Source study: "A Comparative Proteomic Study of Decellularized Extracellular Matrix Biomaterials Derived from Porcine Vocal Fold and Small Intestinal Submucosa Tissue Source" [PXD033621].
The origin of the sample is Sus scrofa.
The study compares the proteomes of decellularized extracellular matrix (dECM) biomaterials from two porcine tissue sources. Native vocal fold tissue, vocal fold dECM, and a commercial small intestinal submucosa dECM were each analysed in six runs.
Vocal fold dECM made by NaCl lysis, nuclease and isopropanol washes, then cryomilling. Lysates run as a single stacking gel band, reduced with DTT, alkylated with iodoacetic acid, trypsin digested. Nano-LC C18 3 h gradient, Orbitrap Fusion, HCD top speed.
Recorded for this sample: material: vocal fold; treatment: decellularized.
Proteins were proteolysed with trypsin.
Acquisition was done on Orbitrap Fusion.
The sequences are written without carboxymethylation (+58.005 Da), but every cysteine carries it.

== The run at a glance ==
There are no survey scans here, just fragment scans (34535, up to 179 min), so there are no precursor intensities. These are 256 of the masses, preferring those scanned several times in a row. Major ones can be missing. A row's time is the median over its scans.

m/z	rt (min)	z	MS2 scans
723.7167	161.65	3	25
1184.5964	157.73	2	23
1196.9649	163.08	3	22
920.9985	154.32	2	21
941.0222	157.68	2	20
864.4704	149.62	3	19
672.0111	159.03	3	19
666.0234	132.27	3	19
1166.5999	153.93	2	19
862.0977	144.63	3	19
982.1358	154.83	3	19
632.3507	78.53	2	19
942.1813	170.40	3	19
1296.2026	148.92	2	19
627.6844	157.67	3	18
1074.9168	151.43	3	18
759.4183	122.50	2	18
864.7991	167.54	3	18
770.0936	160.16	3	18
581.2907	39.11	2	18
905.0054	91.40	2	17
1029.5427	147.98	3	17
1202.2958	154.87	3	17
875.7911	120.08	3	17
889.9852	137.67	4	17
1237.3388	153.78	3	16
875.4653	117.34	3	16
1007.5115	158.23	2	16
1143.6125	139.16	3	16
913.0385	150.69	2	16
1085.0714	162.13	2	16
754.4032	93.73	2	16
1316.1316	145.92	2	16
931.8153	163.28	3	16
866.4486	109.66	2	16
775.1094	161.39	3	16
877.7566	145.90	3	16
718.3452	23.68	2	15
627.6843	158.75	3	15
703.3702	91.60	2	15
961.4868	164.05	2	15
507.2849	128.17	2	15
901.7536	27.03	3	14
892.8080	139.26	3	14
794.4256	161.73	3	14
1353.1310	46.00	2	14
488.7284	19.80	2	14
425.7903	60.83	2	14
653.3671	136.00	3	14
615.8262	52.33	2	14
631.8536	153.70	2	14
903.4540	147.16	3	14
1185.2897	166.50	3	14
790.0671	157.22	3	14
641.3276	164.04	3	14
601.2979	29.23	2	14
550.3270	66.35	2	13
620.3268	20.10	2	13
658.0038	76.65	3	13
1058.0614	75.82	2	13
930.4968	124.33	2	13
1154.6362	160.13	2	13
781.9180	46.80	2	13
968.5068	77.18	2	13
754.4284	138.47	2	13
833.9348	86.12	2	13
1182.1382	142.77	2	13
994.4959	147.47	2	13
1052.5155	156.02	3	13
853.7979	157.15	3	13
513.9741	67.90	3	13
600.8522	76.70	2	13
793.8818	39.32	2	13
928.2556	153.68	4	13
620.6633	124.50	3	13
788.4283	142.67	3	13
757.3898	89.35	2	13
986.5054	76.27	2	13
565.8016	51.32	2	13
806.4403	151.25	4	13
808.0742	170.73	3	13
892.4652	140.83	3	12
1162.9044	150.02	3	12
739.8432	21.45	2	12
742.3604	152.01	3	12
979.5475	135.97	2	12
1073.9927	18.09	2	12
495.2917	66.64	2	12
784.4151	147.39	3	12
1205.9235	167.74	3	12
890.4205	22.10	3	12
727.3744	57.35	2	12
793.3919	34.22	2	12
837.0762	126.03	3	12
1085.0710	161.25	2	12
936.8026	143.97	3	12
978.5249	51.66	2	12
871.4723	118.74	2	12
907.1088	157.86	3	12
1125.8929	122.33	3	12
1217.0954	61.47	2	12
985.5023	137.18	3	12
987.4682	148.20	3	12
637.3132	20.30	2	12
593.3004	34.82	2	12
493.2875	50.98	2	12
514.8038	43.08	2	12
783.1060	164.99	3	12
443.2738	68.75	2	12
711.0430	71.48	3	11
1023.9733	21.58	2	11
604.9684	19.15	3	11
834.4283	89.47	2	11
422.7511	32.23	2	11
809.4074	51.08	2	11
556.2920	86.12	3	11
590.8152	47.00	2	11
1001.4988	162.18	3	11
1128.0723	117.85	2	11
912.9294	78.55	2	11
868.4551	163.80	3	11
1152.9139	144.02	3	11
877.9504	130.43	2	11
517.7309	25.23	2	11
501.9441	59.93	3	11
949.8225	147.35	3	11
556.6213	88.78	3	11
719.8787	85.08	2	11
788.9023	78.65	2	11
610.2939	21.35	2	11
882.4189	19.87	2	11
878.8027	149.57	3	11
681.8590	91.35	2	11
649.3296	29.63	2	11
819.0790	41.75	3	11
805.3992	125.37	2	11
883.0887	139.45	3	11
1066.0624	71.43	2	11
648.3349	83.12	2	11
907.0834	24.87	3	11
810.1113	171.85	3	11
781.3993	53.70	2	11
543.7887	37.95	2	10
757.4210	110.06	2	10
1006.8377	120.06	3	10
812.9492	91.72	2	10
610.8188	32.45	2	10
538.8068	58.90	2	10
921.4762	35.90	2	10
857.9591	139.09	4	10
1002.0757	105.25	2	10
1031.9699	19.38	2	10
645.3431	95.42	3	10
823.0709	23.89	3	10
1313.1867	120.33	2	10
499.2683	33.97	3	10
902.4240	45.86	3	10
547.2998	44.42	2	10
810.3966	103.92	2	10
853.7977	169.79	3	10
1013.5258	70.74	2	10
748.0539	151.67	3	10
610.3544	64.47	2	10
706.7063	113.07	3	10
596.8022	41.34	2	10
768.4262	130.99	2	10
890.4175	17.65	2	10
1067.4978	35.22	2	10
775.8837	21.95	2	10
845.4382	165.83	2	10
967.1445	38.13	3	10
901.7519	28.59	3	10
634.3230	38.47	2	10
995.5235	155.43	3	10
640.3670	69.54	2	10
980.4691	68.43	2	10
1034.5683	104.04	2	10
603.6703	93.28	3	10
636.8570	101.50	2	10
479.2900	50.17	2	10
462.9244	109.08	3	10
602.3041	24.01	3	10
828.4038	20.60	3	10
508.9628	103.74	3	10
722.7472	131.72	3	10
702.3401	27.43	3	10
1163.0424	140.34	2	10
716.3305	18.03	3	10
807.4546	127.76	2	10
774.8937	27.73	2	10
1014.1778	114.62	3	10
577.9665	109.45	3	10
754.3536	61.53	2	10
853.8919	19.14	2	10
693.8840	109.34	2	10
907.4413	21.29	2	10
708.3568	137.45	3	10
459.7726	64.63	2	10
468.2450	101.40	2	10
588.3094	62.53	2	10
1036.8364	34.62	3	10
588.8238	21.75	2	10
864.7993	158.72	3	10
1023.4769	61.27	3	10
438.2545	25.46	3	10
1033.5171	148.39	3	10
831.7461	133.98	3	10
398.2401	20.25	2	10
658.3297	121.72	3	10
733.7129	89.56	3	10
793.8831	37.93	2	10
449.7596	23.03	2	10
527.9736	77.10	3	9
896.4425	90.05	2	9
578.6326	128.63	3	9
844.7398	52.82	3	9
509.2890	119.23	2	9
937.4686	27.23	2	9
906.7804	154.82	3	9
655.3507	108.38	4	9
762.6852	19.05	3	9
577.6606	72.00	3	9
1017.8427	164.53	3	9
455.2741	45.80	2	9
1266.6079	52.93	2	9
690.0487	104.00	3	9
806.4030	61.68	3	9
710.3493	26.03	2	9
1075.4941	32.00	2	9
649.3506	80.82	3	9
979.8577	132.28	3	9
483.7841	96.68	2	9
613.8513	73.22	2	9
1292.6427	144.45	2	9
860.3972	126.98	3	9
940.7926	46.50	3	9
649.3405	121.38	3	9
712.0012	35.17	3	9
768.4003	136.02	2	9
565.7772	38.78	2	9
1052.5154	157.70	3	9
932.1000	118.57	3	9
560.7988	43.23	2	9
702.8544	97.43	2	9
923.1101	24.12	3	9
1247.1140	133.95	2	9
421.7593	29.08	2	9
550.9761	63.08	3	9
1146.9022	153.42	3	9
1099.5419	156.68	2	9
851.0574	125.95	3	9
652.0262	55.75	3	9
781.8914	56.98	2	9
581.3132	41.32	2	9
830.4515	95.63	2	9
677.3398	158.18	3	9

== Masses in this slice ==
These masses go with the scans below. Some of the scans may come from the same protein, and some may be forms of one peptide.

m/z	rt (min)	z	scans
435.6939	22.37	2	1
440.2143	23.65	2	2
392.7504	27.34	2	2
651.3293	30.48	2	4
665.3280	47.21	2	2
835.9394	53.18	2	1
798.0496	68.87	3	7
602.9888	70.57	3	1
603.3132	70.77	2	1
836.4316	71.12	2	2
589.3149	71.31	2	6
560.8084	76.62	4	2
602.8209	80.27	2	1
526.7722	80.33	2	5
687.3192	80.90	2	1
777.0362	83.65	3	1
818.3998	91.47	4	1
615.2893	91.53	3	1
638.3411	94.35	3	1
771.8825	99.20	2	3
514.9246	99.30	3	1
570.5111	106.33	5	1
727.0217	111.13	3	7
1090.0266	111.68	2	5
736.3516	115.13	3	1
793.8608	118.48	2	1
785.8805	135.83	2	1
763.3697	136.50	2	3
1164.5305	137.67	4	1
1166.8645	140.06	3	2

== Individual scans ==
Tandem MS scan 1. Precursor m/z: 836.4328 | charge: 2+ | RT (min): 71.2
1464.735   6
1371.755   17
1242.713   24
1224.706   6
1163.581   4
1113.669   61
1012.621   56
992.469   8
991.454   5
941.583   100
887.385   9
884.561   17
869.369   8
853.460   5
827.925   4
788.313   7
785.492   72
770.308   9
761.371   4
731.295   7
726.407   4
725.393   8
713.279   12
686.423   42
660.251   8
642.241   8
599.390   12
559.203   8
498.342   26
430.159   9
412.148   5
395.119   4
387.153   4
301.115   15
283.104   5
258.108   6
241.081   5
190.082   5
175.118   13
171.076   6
Assignments:
y1	175.12
internal QE	258.11
b3-H2O	283.10
b3	301.12
internal QEE	387.15
b4-H2O	412.15
b4	430.16
y4	498.34
b5	559.20
y5	599.39
b6-H2O	642.24
b6	660.25
y6	686.42
b7-H2O	713.28
b7	731.30
y7	785.49
b8	788.31
precursor-NH3++	827.93
b9-H2O	869.37
y8	884.56
b9	887.39
y9	941.58
y10	1012.62
y11	1113.67
y12-H2O	1224.71
y12	1242.71
y13	1371.76
Hits:
1) N[Deamidated]GQEETAGVVSTPLIR (99%)
Protein: Ig-like domain-containing protein (A0A8D1WYZ5)

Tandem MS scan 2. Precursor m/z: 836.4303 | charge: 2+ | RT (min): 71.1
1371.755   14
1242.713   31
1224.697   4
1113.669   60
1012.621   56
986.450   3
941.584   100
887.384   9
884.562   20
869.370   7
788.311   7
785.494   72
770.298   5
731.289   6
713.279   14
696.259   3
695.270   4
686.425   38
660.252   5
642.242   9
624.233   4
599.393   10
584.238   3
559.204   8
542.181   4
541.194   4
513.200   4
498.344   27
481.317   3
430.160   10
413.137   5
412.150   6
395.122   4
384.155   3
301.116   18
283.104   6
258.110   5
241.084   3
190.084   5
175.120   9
Same precursor as scan 1 and at about the same time. The peaks in common include scan 1's y6, y7, y8, y9, y10, y11, y12 and y13.
Assignments:
y1	175.12
internal QE	258.11
b3-H2O	283.10
b3	301.12
b4-H2O	412.15
b4-NH3	413.14
b4	430.16
y4-NH3	481.32
y4	498.34
b5-H2O	541.19
b5-NH3	542.18
b5	559.20
y5	599.39
b6-H2O	642.24
b6	660.25
y6	686.43
b7-H2O	713.28
b7	731.29
b8-H2O	770.30
y7	785.49
b8	788.31
b9-H2O	869.37
y8	884.56
b9	887.38
y9	941.58
b10	986.45
y10	1012.62
y11	1113.67
y12-H2O	1224.70
y12	1242.71
y13	1371.76
Hits:
1) N[Deamidated]GQEETAGVVSTPLIR (99%)
Protein: Ig-like domain-containing protein (A0A8D1WYZ5)

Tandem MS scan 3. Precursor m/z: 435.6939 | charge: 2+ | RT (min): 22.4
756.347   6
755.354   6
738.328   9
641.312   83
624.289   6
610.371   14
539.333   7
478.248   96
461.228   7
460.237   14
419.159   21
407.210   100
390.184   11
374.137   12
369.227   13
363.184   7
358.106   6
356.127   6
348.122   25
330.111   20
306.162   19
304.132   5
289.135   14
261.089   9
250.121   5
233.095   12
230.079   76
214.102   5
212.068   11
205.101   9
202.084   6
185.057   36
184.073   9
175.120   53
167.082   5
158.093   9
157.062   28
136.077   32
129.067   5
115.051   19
Assignments:
imm(Y)	136.08
y1-NH3	158.09
y1	175.12
a2	202.08
internal TM-CO	205.10
b2-H2O	212.07
b2	230.08
internal TM	233.10
y2-NH3	289.14
internal ATM	304.13
y2	306.16
y3-NH3	390.18
y3	407.21
y4-H2O	460.24
y4	478.25
y5-NH3	624.29
y5	641.31
y6-NH3	738.33
y6	755.35
Hits:
1) N[Deamidated]NYATMR (80%)
2) NN[Deamidated]YATMR (15%)
These differ only in where the modification sits.
Protein: Collagen alpha-2(VI) chain (A0A480W6C8)

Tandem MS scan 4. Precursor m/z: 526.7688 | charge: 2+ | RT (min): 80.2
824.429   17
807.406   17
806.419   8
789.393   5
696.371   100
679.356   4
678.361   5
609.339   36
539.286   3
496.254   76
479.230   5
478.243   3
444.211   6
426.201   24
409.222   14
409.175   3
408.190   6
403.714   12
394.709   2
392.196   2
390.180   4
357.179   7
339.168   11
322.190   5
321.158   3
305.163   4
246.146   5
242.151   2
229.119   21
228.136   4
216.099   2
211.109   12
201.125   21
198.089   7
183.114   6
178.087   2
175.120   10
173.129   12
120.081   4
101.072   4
Assignments:
imm(Q)	101.07
imm(F)	120.08
y1	175.12
internal QS-H2O	198.09
a2	201.13
b2-H2O	211.11
internal QS	216.10
b2	229.12
internal LQ	242.15
y2-NH3	305.16
y2	322.19
b3-H2O	339.17
b3	357.18
y3-NH3	392.20
y7-H2O++	403.71
y3	409.22
b4-H2O	426.20
b4	444.21
y4-H2O	478.24
y4-NH3	479.23
y4	496.25
b5-H2O	539.29
y5	609.34
y6-H2O	678.36
y6	696.37
y7-H2O	806.42
y7-NH3	807.41
y7	824.43
Hits:
1) [Formyl]-SLQSISSFR (85%)
2) S[Formyl]LQSISSFR (5%)
These differ only in where the modification sits.
Protein: Collagen alpha-2(VI) chain (A0A480W6C8)

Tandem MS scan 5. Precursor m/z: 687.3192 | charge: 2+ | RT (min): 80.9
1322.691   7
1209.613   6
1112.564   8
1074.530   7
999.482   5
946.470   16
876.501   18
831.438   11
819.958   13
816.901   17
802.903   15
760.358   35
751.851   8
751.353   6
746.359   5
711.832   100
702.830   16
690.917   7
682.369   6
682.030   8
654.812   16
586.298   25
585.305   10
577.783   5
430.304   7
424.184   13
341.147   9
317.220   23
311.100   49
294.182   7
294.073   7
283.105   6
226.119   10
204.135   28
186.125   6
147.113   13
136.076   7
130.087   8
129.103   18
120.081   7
Assignments:
imm(F)	120.08
y1-H2O	129.10
y1-NH3	130.09
imm(Y)	136.08
y1	147.11
y2	294.18
y9-NH3++	577.78
y4	585.31
y9++	586.30
y6	831.44
y7	946.47
y8	1074.53
Hits:
1) DSPQDFVYQFK (99%)
Protein: Ig-like domain-containing protein (A0A8D1WYZ5)

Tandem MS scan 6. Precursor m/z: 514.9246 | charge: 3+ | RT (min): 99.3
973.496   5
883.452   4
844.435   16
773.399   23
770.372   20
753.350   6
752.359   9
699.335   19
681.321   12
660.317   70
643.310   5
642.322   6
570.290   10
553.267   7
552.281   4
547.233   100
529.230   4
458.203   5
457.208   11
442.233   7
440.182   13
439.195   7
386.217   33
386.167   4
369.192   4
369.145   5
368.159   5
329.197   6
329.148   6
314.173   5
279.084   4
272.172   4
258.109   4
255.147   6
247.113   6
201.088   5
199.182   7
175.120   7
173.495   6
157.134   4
Assignments:
y1	175.12
internal AE	201.09
y2-NH3	255.15
internal GAE	258.11
y2	272.17
internal EAL	314.17
internal GAEA	329.15
y3	329.20
b4-H2O	368.16
b4-NH3	369.15
y4-NH3	369.19
b4	386.17
y4	386.22
b5-H2O	439.20
b5-NH3	440.18
b5	457.21
y5	547.23
b6-H2O	552.28
b6-NH3	553.27
b6	570.29
y6	660.32
b7-H2O	681.32
b7	699.34
b8-H2O	752.36
b8-NH3	753.35
b8	770.37
y7	773.40
y8	844.44
b9	883.45
y9	973.50
Hits:
1) QGAEALEALLCGGPR (99%)
Protein: DUF3456 domain-containing protein (A0A4X1VBV2)

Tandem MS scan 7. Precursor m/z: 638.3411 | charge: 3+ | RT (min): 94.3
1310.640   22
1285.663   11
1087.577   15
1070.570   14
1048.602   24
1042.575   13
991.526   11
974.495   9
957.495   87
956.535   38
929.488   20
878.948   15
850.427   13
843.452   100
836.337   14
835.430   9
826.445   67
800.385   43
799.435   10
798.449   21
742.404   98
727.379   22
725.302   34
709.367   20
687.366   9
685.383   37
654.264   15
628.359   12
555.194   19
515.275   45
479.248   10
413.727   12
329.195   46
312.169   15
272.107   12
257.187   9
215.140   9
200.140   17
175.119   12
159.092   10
Assignments:
imm(W)	159.09
y1	175.12
internal IT	215.14
y3-NH3	312.17
y3	329.20
b8++	413.73
b9++	479.25
y4	515.28
y5	628.36
y6	685.38
b7-H2O	709.37
b7	727.38
y7	742.40
a8	798.45
b8	826.45
y8	843.45
a9	929.49
y9	956.54
b9	957.50
a10	1042.58
b10	1070.57
y10	1087.58
b13	1285.66
Hits:
1) GREPSISVMITGGLWPGR (99%)
Protein: DUF3456 domain-containing protein (A0A4X1VBV2)

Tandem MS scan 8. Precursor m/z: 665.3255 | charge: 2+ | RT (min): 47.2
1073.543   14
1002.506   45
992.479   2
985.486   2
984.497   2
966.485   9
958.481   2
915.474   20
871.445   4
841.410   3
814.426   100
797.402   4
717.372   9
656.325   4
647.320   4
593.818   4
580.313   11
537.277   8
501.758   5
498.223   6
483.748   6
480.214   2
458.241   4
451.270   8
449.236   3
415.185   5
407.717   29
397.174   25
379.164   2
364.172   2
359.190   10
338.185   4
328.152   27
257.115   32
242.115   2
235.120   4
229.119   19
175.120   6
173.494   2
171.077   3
Assignments:
y1	175.12
a2	229.12
internal PH	235.12
b2	257.12
b3	328.15
y2	338.19
y5++	359.19
b4-H2O	397.17
y6++	407.72
b4	415.19
y7-H2O++	449.24
y3	451.27
y7++	458.24
b5-H2O	498.22
y8++	501.76
y9++	537.28
y4	580.31
y10++	593.82
precursor-H2O++	656.33
y5	717.37
y6-NH3	797.40
y6	814.43
y7	915.47
y8-H2O	984.50
y8-NH3	985.49
b9	992.48
y8	1002.51
y9	1073.54
Hits:
1) [Formyl]-DIASTPHELYR (90%)
Protein: Collagen alpha-2(VI) chain (A0A480W6C8)

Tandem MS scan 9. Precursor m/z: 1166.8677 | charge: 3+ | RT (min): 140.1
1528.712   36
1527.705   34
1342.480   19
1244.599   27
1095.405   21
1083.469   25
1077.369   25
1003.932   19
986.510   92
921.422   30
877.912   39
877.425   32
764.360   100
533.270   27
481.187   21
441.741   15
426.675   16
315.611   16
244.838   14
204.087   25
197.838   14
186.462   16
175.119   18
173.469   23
Assignments:
y1	175.12
y4	533.27
y13++	764.36
y8	986.51
b9	1083.47
y10	1244.60
y13	1527.71
y13 isotope	1528.71
Hits:
1) DGYVQVEEYIADLYSPEPGEEEPAWVQTER (60%)
Protein: Reticulocalbin-3 (RCN3, A0A8D1X3N0), if the peptide is right

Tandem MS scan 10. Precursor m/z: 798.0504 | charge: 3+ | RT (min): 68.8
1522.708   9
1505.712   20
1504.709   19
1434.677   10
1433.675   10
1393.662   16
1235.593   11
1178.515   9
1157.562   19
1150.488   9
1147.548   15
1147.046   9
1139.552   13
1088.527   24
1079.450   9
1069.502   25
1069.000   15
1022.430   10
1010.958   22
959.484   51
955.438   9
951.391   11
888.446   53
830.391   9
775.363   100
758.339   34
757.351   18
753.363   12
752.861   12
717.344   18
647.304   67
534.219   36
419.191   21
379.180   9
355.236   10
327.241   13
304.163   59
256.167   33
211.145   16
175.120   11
Assignments:
y1	175.12
b3	256.17
y2	304.16
a4	327.24
b4	355.24
y6-H2O++	379.18
y3	419.19
y4	534.22
y5	647.30
b13++	717.34
b14++	752.86
b14++ isotope	753.36
y6-H2O	757.35
y6-NH3	758.34
y6	775.36
y14++	830.39
y7	888.45
y16++	955.44
y8	959.48
y17-NH3++	1010.96
y18++	1069.00
y18++ isotope	1069.50
y9	1088.53
b11-H2O	1139.55
y20++	1147.05
y20++ isotope	1147.55
b11	1157.56
y10	1235.59
y12	1393.66
b13	1433.68
b13 isotope	1434.68
b14	1504.71
b14 isotope	1505.71
y13	1522.71
Hits:
1) VGVVQYSHEGTFEAIQLDDER (99%)
Protein: Collagen alpha-2(VI) chain (A0A480W6C8)

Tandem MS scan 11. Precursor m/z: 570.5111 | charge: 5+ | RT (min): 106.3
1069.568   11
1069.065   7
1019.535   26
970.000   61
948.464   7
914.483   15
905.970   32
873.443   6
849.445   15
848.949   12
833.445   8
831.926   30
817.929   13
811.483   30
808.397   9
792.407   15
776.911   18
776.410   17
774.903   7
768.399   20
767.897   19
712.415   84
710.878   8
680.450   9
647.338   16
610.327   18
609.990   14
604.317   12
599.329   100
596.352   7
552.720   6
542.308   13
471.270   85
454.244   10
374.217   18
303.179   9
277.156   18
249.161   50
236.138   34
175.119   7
Assignments:
y1	175.12
y5++	236.14
a2	249.16
b2	277.16
y3	303.18
y4	374.22
y5-NH3	454.24
y5	471.27
y6	542.31
y7	599.33
b17+++	604.32
y8	712.42
b15++	792.41
y9	811.48
b16++	848.95
b16++ isotope	849.45
b17++	905.97
b8	948.46
b18++	970.00
b19++	1019.54
b20++	1069.07
b20++ isotope	1069.57
Hits:
1) YLNSFSHVGTGIVHAINQVVLGAPAGAR (99%)
Protein: Collagen alpha-2(VI) chain (A0A480W6C8)

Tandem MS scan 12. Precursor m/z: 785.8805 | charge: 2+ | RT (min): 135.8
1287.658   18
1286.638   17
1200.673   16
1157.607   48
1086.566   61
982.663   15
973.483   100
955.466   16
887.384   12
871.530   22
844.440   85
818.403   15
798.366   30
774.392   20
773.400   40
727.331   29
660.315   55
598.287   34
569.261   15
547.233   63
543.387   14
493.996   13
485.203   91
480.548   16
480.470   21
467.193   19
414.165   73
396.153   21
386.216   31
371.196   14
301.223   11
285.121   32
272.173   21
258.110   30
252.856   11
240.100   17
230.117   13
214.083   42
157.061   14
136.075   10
Relative to scan 6, this peptide measures about 27.99 Da heavier. Shared peaks include that scan's y2, y4, y5, y6, y7, y8 and y9. Shifted by that mass: scan 6's b4 to 414.17, b5 to 485.20, b6 to 598.29, b7 to 727.33, b8 to 798.37.
Assignments:
b1	157.06
b2	214.08
internal GAE-H2O	240.10
internal GAE	258.11
y2	272.17
b3	285.12
y4	386.22
b4-H2O	396.15
b4	414.17
b5-H2O	467.19
b5	485.20
y5	547.23
b6	598.29
y6	660.32
b7	727.33
y7	773.40
b8	798.37
y8	844.44
y9-H2O	955.47
y9	973.48
y10	1086.57
y11	1157.61
y12	1286.64
Hits:
1) [Formyl]-QGAEALEALLCGGPR (90%)
Protein: DUF3456 domain-containing protein (A0A4X1VBV2)

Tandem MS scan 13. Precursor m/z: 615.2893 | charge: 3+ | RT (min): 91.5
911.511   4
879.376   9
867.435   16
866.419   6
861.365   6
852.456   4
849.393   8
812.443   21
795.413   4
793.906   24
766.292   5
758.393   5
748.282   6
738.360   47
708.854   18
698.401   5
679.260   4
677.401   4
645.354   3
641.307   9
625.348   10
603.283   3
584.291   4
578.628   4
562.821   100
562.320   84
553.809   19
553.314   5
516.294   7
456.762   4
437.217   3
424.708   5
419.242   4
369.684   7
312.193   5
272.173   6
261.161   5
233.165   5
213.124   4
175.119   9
Assignments:
y1	175.12
y6++	369.68
y7-H2O++	424.71
y3	437.22
y4	584.29
y5	641.31
b5	679.26
y6	738.36
b6-H2O	748.28
b6	766.29
y7-NH3	849.39
b7-H2O	861.37
y7	866.42
b7	879.38
Hits:
1) [Formyl]-EKDYDSLVQPGFFDR (80%)
Protein: Collagen alpha-2(VI) chain (A0A480W6C8), if the peptide is right

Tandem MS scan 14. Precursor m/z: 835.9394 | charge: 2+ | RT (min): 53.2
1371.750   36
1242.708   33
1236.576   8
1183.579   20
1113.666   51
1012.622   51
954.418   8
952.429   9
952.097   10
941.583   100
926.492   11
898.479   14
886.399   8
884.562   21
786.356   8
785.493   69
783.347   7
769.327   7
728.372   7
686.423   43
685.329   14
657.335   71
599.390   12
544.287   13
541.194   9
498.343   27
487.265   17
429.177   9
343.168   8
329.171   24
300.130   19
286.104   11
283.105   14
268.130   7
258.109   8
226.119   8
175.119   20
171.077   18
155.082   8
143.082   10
Compared with scan 2, the neutral mass is about 0.98 Da lighter. Recurring here: scan 2's y6, y7, y8, y9, y10, y11, y12 and y13. Shifted by that mass: scan 2's b3 to 300.13, b4 to 429.18, b9 to 886.40.
Assignments:
y1	175.12
internal QE	258.11
b3-NH3	283.11
b3	300.13
b4	429.18
y4	498.34
b5-NH3	541.19
y5	599.39
y6	686.42
y7	785.49
y8	884.56
b9	886.40
y9	941.58
y10	1012.62
y11	1113.67
y12	1242.71
y13	1371.75
Hits:
1) NGQEETAGVVSTPLIR (99%)
Protein: Ig-like domain-containing protein (A0A8D1WYZ5)

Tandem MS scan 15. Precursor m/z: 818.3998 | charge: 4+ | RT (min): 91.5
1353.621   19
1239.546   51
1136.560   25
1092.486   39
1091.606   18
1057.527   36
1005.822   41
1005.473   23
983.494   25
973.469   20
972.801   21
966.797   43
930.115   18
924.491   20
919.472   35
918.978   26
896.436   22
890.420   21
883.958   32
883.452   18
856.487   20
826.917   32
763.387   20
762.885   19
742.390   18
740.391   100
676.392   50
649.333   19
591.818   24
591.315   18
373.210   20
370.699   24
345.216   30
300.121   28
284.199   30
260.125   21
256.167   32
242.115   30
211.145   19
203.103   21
Assignments:
b3	256.17
y10++	591.32
y10++ isotope	591.82
y13++	762.89
y13++ isotope	763.39
y14++	826.92
y15++	883.45
y15++ isotope	883.96
y16++	918.98
y16++ isotope	919.47
y25+++	972.80
y17++	983.49
y26+++	1005.82
Hits:
1) VGVVQ[Deamidated]YSHEGTFEAIQLDDERIDSLSSFK (20%)
2) VGVVQYSHEGTFEAIQ[Deamidated]LDDERIDSLSSFK (15%)
3) VGVVQYSHEGTFEAIQLDDERIDSLSSFK selected as M+1 (10%)
Protein: Collagen alpha-2(VI) chain (A0A480W6C8), if the peptide is right

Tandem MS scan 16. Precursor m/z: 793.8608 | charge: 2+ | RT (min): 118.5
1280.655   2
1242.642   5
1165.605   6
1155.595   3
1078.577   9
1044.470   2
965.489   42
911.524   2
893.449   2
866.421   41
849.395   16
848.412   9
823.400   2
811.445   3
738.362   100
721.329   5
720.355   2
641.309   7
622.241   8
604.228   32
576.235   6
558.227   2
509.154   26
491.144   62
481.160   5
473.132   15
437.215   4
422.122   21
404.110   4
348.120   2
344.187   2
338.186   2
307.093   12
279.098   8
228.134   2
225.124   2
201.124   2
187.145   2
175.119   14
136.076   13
Assignments:
imm(Y)	136.08
y1	175.12
internal SL	201.12
internal VQ	228.13
a2	279.10
b2	307.09
b3-H2O	404.11
b3	422.12
y3	437.22
a4	481.16
b4-H2O	491.14
b4	509.15
b5-H2O	604.23
b5	622.24
y5	641.31
y6-H2O	720.36
y6-NH3	721.33
y6	738.36
y7-H2O	848.41
y7-NH3	849.40
y7	866.42
y8	965.49
y9	1078.58
y10	1165.61
Hits:
1) [Formyl]-DYDSLVQPGFFDR (90%)
Protein: Collagen alpha-2(VI) chain (A0A480W6C8)

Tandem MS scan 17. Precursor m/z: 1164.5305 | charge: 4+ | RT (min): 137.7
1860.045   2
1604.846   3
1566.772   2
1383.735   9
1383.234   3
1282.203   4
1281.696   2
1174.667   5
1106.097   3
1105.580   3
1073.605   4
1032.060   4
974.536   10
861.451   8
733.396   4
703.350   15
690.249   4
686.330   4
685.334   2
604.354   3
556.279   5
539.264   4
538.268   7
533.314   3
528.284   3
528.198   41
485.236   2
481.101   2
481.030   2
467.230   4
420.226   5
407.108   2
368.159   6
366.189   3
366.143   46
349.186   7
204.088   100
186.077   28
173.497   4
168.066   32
Assignments:
oxonium HexNAc-2H2O	168.07
oxonium HexNAc-H2O	186.08
oxonium HexNAc	204.09
y3	349.19
oxonium HexHexNAc	366.14
b3-H2O	368.16
y4	420.23
b4-H2O	467.23
b4	485.24
oxonium Hex2HexNAc	528.20
a5	528.28
y5	533.31
b5-H2O	538.27
b5	556.28
b6-H2O	685.33
b6	703.35
y7	733.40
y8	861.45
y9	974.54
y10	1073.61
Y0++	1281.70
Y0++ isotope	1282.20
Y1++	1383.23
y17	1860.05
Hits:
1) EQQVAFPLTFNLTVIQEALASSR carrying about 2093 Da of N-glycan of unsettled composition (90%)
Protein: Collagen alpha-2(VI) chain (A0A480W6C8)

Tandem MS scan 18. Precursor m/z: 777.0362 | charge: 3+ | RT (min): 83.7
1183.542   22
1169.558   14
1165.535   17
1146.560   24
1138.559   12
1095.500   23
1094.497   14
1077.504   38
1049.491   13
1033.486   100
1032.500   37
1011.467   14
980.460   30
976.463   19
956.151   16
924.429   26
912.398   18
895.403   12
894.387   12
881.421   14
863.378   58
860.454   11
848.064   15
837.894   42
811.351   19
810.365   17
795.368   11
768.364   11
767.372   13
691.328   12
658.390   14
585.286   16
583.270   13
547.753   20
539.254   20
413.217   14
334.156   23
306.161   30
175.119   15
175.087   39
Assignments:
y3	413.22
b10-H2O++	547.75
b11-H2O++	583.27
y5	691.33
b7	811.35
y7	863.38
b8-H2O	894.39
b8	912.40
y8	976.46
b9	1011.47
y9	1033.49
b10-H2O	1094.50
b10-NH3	1095.50
y10	1146.56
b11-H2O	1165.54
b11	1183.54
Hits:
1) ALCNHDVTVTAIGIGDMFHEK (90%)
Protein: Collagen alpha-2(VI) chain (A0A480W6C8)
Likely interfering peptide: FWEVISDEHGIDPTGSYHGDSDLQLER/4 at m/z 776.36, with y1 175.12, b2 334.16, y5 658.39, y7 860.45, y9 1032.50, y10 1169.56

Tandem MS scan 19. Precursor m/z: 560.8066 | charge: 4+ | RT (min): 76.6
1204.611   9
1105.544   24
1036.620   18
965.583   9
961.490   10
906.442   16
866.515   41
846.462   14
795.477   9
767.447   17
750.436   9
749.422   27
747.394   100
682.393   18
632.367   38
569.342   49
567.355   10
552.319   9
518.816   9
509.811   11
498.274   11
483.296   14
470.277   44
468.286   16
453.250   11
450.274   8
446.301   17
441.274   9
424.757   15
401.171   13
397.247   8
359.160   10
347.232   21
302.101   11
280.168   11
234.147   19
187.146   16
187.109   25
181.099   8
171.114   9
Assignments:
internal VA	171.11
y2	234.15
internal DAD	302.10
y3	347.23
internal VGSD	359.16
internal VVPT	397.25
internal DVDA	401.17
b8-H2O++	424.76
y4	446.30
b4-NH3	453.25
internal PTVVA	468.29
b4	470.28
b9++	483.30
b10-H2O++	509.81
b10++	518.82
b5-NH3	552.32
internal PTVVAV	567.36
b5	569.34
y6	632.37
y7	747.39
b7	767.45
y8	846.46
b8	866.52
y9	961.49
b9	965.58
b10	1036.62
y11	1105.54
y12	1204.61
Hits:
1) KQNVVPTVVAVGSDVDADVLSK (99%)
Protein: Collagen alpha-2(VI) chain (A0A480W6C8)

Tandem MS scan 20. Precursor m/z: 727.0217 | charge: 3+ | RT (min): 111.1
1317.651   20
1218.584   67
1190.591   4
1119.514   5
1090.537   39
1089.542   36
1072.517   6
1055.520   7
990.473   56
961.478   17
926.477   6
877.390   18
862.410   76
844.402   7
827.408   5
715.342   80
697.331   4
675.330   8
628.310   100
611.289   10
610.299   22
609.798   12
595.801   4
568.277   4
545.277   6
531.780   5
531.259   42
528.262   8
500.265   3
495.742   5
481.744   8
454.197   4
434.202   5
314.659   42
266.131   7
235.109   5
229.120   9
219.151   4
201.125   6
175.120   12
Assignments:
y1	175.12
internal DL-CO	201.13
internal DL	229.12
internal FS	235.11
y5++	266.13
y6++	314.66
y4	434.20
internal PPGSD	454.20
b9++	495.74
a5	500.27
b5	528.26
y5	531.26
b10++	545.28
b11++	609.80
y6-H2O	610.30
y6-NH3	611.29
y6	628.31
b6	675.33
y7-H2O	697.33
y7	715.34
y8-H2O	844.40
y8	862.41
b8	877.39
y9	961.48
b9	990.47
y10-H2O	1072.52
b10	1089.54
b10 isotope	1090.54
a11	1190.59
b11	1218.58
b12	1317.65
Hits:
1) YGGLHFSDLVEVFSPPGSDR (99%)
Protein: Collagen alpha-2(VI) chain (A0A480W6C8)

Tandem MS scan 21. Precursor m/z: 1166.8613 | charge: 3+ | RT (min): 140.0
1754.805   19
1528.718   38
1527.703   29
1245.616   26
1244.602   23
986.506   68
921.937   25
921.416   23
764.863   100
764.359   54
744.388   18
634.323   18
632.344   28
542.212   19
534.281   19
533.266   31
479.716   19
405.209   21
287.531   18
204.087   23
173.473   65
Assignments:
y3	405.21
y4	533.27
internal PGEEE	542.21
y5	632.34
y13++	764.36
y13++ isotope	764.86
y8	986.51
y10	1244.60
y10 isotope	1245.62
y13	1527.70
y13 isotope	1528.72
Hits:
1) DGYVQVEEYIADLYSPEPGEEEPAWVQTER (60%)
Protein: Reticulocalbin-3 (RCN3, A0A8D1X3N0), if the peptide is right

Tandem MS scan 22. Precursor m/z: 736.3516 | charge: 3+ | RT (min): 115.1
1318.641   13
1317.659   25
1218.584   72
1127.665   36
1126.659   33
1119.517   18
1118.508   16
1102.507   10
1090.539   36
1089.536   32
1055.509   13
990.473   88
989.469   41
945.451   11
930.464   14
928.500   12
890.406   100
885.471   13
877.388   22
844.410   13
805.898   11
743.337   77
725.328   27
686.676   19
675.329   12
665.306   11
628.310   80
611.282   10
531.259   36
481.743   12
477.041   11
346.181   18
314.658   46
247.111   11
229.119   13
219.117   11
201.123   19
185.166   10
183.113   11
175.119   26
Relative to scan 20, this peptide measures about 27.99 Da heavier. Recurring here: scan 20's b9, b10, b11, b12, y1, y5, y6 and y6++. Shifted by that mass: that scan's y7 to 743.34, y8 to 890.41, y9 to 989.47.
Assignments:
y1	175.12
internal DL-CO	201.12
internal DL	229.12
y6++	314.66
y5	531.26
y6-NH3	611.28
y6	628.31
b6	675.33
y7-H2O	725.33
y7	743.34
b8	877.39
y8	890.41
y9	989.47
b9	990.47
b10	1089.54
b10 isotope	1090.54
y10	1118.51
y10 isotope	1119.52
b11	1218.58
b12	1317.66
Hits:
1) YGGLHFSDLVEVFS[Formyl]PPGSDR (90%)
Protein: Collagen alpha-2(VI) chain (A0A480W6C8)

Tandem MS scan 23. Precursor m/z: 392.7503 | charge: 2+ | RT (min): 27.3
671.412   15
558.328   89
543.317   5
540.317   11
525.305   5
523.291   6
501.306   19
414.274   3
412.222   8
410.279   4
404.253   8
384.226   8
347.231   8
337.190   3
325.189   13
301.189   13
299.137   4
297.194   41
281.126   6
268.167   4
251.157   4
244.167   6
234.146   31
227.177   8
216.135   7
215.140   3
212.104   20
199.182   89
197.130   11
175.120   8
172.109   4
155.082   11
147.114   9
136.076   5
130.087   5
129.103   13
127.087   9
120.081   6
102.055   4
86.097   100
Assignments:
imm(L/I)	86.10
internal GP-CO	127.09
y1-H2O	129.10
y1-NH3	130.09
y1	147.11
internal GP	155.08
a2	199.18
internal GPG	212.10
y2-H2O	216.14
b2	227.18
y2	234.15
y5++	251.16
internal IGP	268.17
internal IGPG	325.19
y3	347.23
y4	404.25
y5	501.31
y6-H2O	540.32
y6	558.33
y7	671.41
Hits:
1) LIGPGLSK (99%)
Protein: a variant or close relative of DUF3456 domain-containing protein (A0A4X1VBV2)

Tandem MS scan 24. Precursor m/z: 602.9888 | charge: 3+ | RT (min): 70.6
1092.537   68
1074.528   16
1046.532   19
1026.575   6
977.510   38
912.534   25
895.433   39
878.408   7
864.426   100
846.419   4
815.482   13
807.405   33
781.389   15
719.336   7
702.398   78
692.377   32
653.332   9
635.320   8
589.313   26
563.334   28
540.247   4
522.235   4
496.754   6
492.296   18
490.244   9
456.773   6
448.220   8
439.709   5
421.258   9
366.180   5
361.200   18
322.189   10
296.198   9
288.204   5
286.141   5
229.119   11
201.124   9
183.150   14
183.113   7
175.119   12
Assignments:
y1	175.12
a2	201.12
b2	229.12
y2	361.20
b3	366.18
b8-NH3++	439.71
b8++	448.22
y7++	456.77
y3	490.24
b5-H2O	522.24
b5	540.25
y4	589.31
b6-H2O	635.32
b6	653.33
y5	702.40
b7	781.39
y6	815.48
b8-NH3	878.41
b8	895.43
y7	912.53
y8	1026.58
Hits:
1) VEHSSLQNPILVEWR (99%)
Protein: a variant or close relative of Ig-like domain-containing protein (A0A8D1WYZ5)

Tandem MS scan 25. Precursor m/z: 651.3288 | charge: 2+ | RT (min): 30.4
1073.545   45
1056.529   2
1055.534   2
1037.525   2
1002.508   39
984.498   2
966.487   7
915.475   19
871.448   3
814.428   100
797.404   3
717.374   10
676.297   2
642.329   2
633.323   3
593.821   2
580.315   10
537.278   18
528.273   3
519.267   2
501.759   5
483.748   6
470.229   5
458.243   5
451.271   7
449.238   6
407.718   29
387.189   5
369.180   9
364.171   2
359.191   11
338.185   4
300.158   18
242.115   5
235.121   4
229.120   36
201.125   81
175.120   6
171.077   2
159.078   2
Compared with scan 8, this peptide measures about 27.99 Da lighter. The peaks in common include scan 8's y6++, y7, y7++, y8, y8++, y9, y9++ and y10++. Moved by the same mass: scan 8's b2 to 229.12, b3 to 300.16, b4 to 387.19.
Assignments:
internal AS	159.08
y1	175.12
a2	201.13
b2	229.12
internal PH	235.12
b3	300.16
y2	338.19
y5++	359.19
b4-H2O	369.18
b4	387.19
y6++	407.72
y7-H2O++	449.24
y3	451.27
y7++	458.24
b5-H2O	470.23
y8++	501.76
y9-H2O++	528.27
y9++	537.28
y4	580.32
y10++	593.82
precursor-H2O++	642.33
y5	717.37
y6-NH3	797.40
y6	814.43
y7	915.48
y8-H2O	984.50
y8	1002.51
y9-H2O	1055.53
y9-NH3	1056.53
y9	1073.55
Hits:
1) DIASTPHELYR (99%)
Protein: Collagen alpha-2(VI) chain (A0A480W6C8)

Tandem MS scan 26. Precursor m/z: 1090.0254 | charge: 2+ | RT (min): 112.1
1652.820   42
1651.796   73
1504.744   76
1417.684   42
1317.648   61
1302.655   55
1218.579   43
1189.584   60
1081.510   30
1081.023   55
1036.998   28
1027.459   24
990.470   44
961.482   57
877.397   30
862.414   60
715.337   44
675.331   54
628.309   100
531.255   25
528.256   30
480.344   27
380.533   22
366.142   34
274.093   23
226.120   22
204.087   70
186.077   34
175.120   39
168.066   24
Same neutral mass as scan 20, at another charge. Shared peaks include that scan's b11, b12, y1, y5, y6, y7, y8 and y9.
Assignments:
y1	175.12
b5	528.26
y5	531.26
y6	628.31
b6	675.33
y7	715.34
y8	862.41
b8	877.40
y9	961.48
b9	990.47
precursor-H2O++	1081.02
precursor-NH3++	1081.51
y11	1189.58
b11	1218.58
y12	1302.66
b12	1317.65
y13	1417.68
y14	1504.74
y15	1651.80
Hits:
1) YGGLHFSDLVEVFSPPGSDR (99%)
Protein: Collagen alpha-2(VI) chain (A0A480W6C8)

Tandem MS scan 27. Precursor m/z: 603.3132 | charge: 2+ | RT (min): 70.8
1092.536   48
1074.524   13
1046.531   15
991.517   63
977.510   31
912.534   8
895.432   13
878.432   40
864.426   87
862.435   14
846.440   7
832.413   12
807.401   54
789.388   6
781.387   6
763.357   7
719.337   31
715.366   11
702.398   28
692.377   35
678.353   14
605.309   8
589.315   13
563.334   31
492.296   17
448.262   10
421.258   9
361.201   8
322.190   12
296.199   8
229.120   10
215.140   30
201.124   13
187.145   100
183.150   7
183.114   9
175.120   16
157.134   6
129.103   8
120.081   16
Assignments:
imm(F)	120.08
y1	175.12
a2	201.12
b2	229.12
y2	322.19
y3	421.26
y4	492.30
y5	563.33
y6	692.38
y7-H2O	789.39
y7	807.40
y8	864.43
y9	977.51
y10-H2O	1074.52
y10	1092.54
Hits:
1) IS[Formyl]LGDEAAVFR (70%)
2) [Formyl]-ISLGDEAAVFR (20%)
These differ only in where the modification sits.
Protein: Collagen alpha-2(VI) chain (A0A480W6C8)

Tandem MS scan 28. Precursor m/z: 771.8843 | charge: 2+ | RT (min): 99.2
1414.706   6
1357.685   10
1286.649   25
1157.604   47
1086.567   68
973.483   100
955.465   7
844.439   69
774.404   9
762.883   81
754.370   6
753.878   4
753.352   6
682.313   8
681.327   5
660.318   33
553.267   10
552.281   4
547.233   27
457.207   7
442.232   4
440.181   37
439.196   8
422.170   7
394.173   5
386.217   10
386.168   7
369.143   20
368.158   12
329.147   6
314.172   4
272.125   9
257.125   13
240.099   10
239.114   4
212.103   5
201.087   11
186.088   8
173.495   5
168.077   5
Same neutral mass as scan 6, in a different charge state and at about the same time. The peaks in common include that scan's b4, b5, y4, y5, y6, y8 and y9.
Assignments:
b2-H2O	168.08
b2	186.09
internal AE	201.09
internal GGP	212.10
b3-H2O	239.11
b3-NH3	240.10
b3	257.13
internal AEA	272.13
internal EAL	314.17
internal GAEA	329.15
b4-H2O	368.16
b4-NH3	369.14
b4	386.17
y4	386.22
b5-H2O	439.20
b5-NH3	440.18
b5	457.21
y5	547.23
b6-H2O	552.28
b6-NH3	553.27
y6	660.32
b7-H2O	681.33
b7-NH3	682.31
b8-NH3	753.35
precursor-H2O++	762.88
y8	844.44
y9-H2O	955.47
y9	973.48
y10	1086.57
y11	1157.60
y12	1286.65
y13	1357.69
y14	1414.71
Hits:
1) QGAEALEALLCGGPR (99%)
Protein: DUF3456 domain-containing protein (A0A4X1VBV2)

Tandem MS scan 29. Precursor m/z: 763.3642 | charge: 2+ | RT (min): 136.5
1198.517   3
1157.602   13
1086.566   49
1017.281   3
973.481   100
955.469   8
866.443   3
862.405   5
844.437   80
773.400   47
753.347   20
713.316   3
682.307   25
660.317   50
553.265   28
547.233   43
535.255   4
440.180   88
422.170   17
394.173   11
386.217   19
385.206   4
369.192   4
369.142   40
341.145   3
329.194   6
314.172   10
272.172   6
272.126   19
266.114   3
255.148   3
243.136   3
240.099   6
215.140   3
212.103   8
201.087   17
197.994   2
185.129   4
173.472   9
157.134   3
Relative to scan 6, the neutral mass is about 17.04 Da lighter. The peaks in common include scan 6's y2, y3, y4, y5, y6, y7, y8 and y9. Shifted by that mass: that scan's b5 to 440.18, b6 to 553.27, b7 to 682.31, b8 to 753.35.
Assignments:
internal AL-CO	157.13
internal AL	185.13
internal AE	201.09
a3	212.10
internal LE-CO	215.14
b3	240.10
internal LE	243.14
y2-NH3	255.15
internal AEA	272.13
y2	272.17
internal EAL	314.17
y3	329.19
a4	341.15
b4	369.14
y4-NH3	369.19
y4	386.22
b5-H2O	422.17
b5	440.18
b6-H2O	535.26
y5	547.23
b6	553.27
y6	660.32
b7	682.31
b8	753.35
y7	773.40
y8	844.44
y9-H2O	955.47
y9	973.48
y10	1086.57
y11	1157.60
Hits:
1) [Gln->pyro-Glu]-QGAEALEALLCGGPR (90%)
Protein: DUF3456 domain-containing protein (A0A4X1VBV2)

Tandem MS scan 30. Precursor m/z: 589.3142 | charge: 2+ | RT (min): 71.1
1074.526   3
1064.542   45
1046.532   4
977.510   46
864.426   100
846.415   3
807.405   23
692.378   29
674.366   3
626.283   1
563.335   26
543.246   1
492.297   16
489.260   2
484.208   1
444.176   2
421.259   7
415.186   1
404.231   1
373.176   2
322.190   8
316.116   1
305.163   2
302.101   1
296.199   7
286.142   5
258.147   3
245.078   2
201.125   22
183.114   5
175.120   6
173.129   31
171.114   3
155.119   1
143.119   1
Assignments:
internal LG-CO	143.12
internal LG	171.11
a2	173.13
y1	175.12
b2-H2O	183.11
b2	201.13
internal DE	245.08
internal SLG	258.15
internal LGD	286.14
b3-H2O	296.20
internal GDE	302.10
y2-NH3	305.16
internal DEA	316.12
y2	322.19
internal SLGD	373.18
y3-NH3	404.23
internal LGDE	415.19
y3	421.26
y9++	489.26
y4	492.30
y5	563.34
y6-H2O	674.37
y6	692.38
y7	807.41
y8-H2O	846.42
y8	864.43
y9	977.51
y10-H2O	1046.53
y10	1064.54
Hits:
1) ISLGDEAAVFR (99%)
Protein: Collagen alpha-2(VI) chain (A0A480W6C8)

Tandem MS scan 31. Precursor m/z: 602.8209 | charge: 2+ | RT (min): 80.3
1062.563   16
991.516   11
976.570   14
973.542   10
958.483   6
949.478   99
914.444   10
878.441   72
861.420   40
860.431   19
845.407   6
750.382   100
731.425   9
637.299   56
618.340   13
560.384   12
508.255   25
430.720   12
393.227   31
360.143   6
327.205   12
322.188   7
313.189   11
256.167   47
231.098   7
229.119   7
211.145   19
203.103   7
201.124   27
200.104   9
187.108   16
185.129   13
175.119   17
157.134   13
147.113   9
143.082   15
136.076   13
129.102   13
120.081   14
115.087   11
Assignments:
a2	115.09
imm(F)	120.08
b2	143.08
internal AL-CO	157.13
y1	175.12
internal AL	185.13
internal AQ	200.10
b3	256.17
internal LAQ	313.19
y2	322.19
b4	327.21
y3	393.23
y7-H2O++	430.72
y4	508.26
y5	637.30
y6	750.38
y7-H2O	860.43
y7-NH3	861.42
y7	878.44
y8	949.48
y9	1062.56
Hits:
1) AALAQLEDAFR (99%)
Protein: Perilipin-4 (A0A8D1HU09)

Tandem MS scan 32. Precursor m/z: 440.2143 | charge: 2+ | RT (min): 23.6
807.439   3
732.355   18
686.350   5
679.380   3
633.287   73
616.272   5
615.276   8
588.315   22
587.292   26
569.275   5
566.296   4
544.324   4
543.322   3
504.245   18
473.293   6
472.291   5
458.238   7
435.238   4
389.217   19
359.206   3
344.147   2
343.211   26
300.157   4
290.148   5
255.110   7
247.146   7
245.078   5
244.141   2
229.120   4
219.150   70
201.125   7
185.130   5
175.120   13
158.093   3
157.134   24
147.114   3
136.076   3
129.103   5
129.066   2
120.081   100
Assignments:
imm(F)	120.08
y1-NH3	158.09
y1	175.12
internal VE-CO	201.13
a2	219.15
internal VE	229.12
internal ED	245.08
b2	247.15
y2	290.15
internal VED	344.15
y3	389.22
y4	504.25
y5-H2O	615.28
y5	633.29
y6	732.36
Hits:
1) FVEDVS[Formyl]R (90%)
Protein: Collagen alpha-2(VI) chain (A0A480W6C8)

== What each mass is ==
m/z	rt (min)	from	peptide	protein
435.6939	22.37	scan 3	N[Deamidated]NYATMR (site uncertain)	Collagen alpha-2(VI) chain (A0A480W6C8)
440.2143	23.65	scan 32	FVEDVS[Formyl]R	Collagen alpha-2(VI) chain (A0A480W6C8)
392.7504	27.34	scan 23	LIGPGLSK	a variant or close relative of DUF3456 domain-containing protein (A0A4X1VBV2)
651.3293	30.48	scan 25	DIASTPHELYR	Collagen alpha-2(VI) chain (A0A480W6C8)
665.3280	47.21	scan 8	[Formyl]-DIASTPHELYR	Collagen alpha-2(VI) chain (A0A480W6C8)
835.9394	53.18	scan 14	NGQEETAGVVSTPLIR	Ig-like domain-containing protein (A0A8D1WYZ5)
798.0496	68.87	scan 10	VGVVQYSHEGTFEAIQLDDER	Collagen alpha-2(VI) chain (A0A480W6C8)
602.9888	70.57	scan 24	VEHSSLQNPILVEWR	a variant or close relative of Ig-like domain-containing protein (A0A8D1WYZ5)
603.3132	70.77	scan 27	IS[Formyl]LGDEAAVFR (site uncertain)	Collagen alpha-2(VI) chain (A0A480W6C8)
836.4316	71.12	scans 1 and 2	N[Deamidated]GQEETAGVVSTPLIR	Ig-like domain-containing protein (A0A8D1WYZ5)
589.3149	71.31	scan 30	ISLGDEAAVFR	Collagen alpha-2(VI) chain (A0A480W6C8)
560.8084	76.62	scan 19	KQNVVPTVVAVGSDVDADVLSK	Collagen alpha-2(VI) chain (A0A480W6C8)
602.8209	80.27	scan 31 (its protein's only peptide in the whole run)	AALAQLEDAFR	Perilipin-4 (A0A8D1HU09) (rests on one peptide)
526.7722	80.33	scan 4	[Formyl]-SLQSISSFR (site uncertain)	Collagen alpha-2(VI) chain (A0A480W6C8)
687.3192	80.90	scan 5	DSPQDFVYQFK	Ig-like domain-containing protein (A0A8D1WYZ5)
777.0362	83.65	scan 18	ALCNHDVTVTAIGIGDMFHEK	Collagen alpha-2(VI) chain (A0A480W6C8)
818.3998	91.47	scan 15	VGVVQ[Deamidated]YSHEGTFEAIQLDDERIDSLSSFK (only a guess)	Collagen alpha-2(VI) chain (A0A480W6C8), if the peptide is right
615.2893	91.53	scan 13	[Formyl]-EKDYDSLVQPGFFDR (uncertain)	Collagen alpha-2(VI) chain (A0A480W6C8), if the peptide is right
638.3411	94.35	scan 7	GREPSISVMITGGLWPGR	DUF3456 domain-containing protein (A0A4X1VBV2)
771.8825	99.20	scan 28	QGAEALEALLCGGPR	DUF3456 domain-containing protein (A0A4X1VBV2)
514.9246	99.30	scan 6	QGAEALEALLCGGPR	DUF3456 domain-containing protein (A0A4X1VBV2)
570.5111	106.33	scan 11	YLNSFSHVGTGIVHAINQVVLGAPAGAR	Collagen alpha-2(VI) chain (A0A480W6C8)
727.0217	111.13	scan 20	YGGLHFSDLVEVFSPPGSDR	Collagen alpha-2(VI) chain (A0A480W6C8)
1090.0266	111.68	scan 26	YGGLHFSDLVEVFSPPGSDR	Collagen alpha-2(VI) chain (A0A480W6C8)
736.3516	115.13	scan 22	YGGLHFSDLVEVFS[Formyl]PPGSDR	Collagen alpha-2(VI) chain (A0A480W6C8)
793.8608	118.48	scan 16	[Formyl]-DYDSLVQPGFFDR	Collagen alpha-2(VI) chain (A0A480W6C8)
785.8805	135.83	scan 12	[Formyl]-QGAEALEALLCGGPR	DUF3456 domain-containing protein (A0A4X1VBV2)
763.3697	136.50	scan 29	[Gln->pyro-Glu]-QGAEALEALLCGGPR	DUF3456 domain-containing protein (A0A4X1VBV2)
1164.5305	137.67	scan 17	EQQVAFPLTFNLTVIQEALASSR carrying about 2093 Da of N-glycan of unsettled composition	Collagen alpha-2(VI) chain (A0A480W6C8)
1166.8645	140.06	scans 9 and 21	DGYVQVEEYIADLYSPEPGEEEPAWVQTER (uncertain)	RCN3, if the peptide is right

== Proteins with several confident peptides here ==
- Scans 1, 2, 5, 14 and 24: 3 peptides of Ig-like domain-containing protein (A0A8D1WYZ5) or of its close relatives.
- Scans 3, 4, 8, 10, 11, 16, 17, 18, 19, 20, 22, 25, 26, 27, 30 and 32: 12 peptides of Collagen alpha-2(VI) chain (A0A480W6C8). These scans cover residues 104-123, 129-137, 211-228, 668-688, 754-774, 863-869, 895-945, 974-1006 and 1009-1021 of its 1027 residues. Scans 13 and 15 may belong here too.
- Scans 6, 7, 12, 23, 28 and 29: 3 peptides of DUF3456 domain-containing protein (A0A4X1VBV2) or of its close relatives.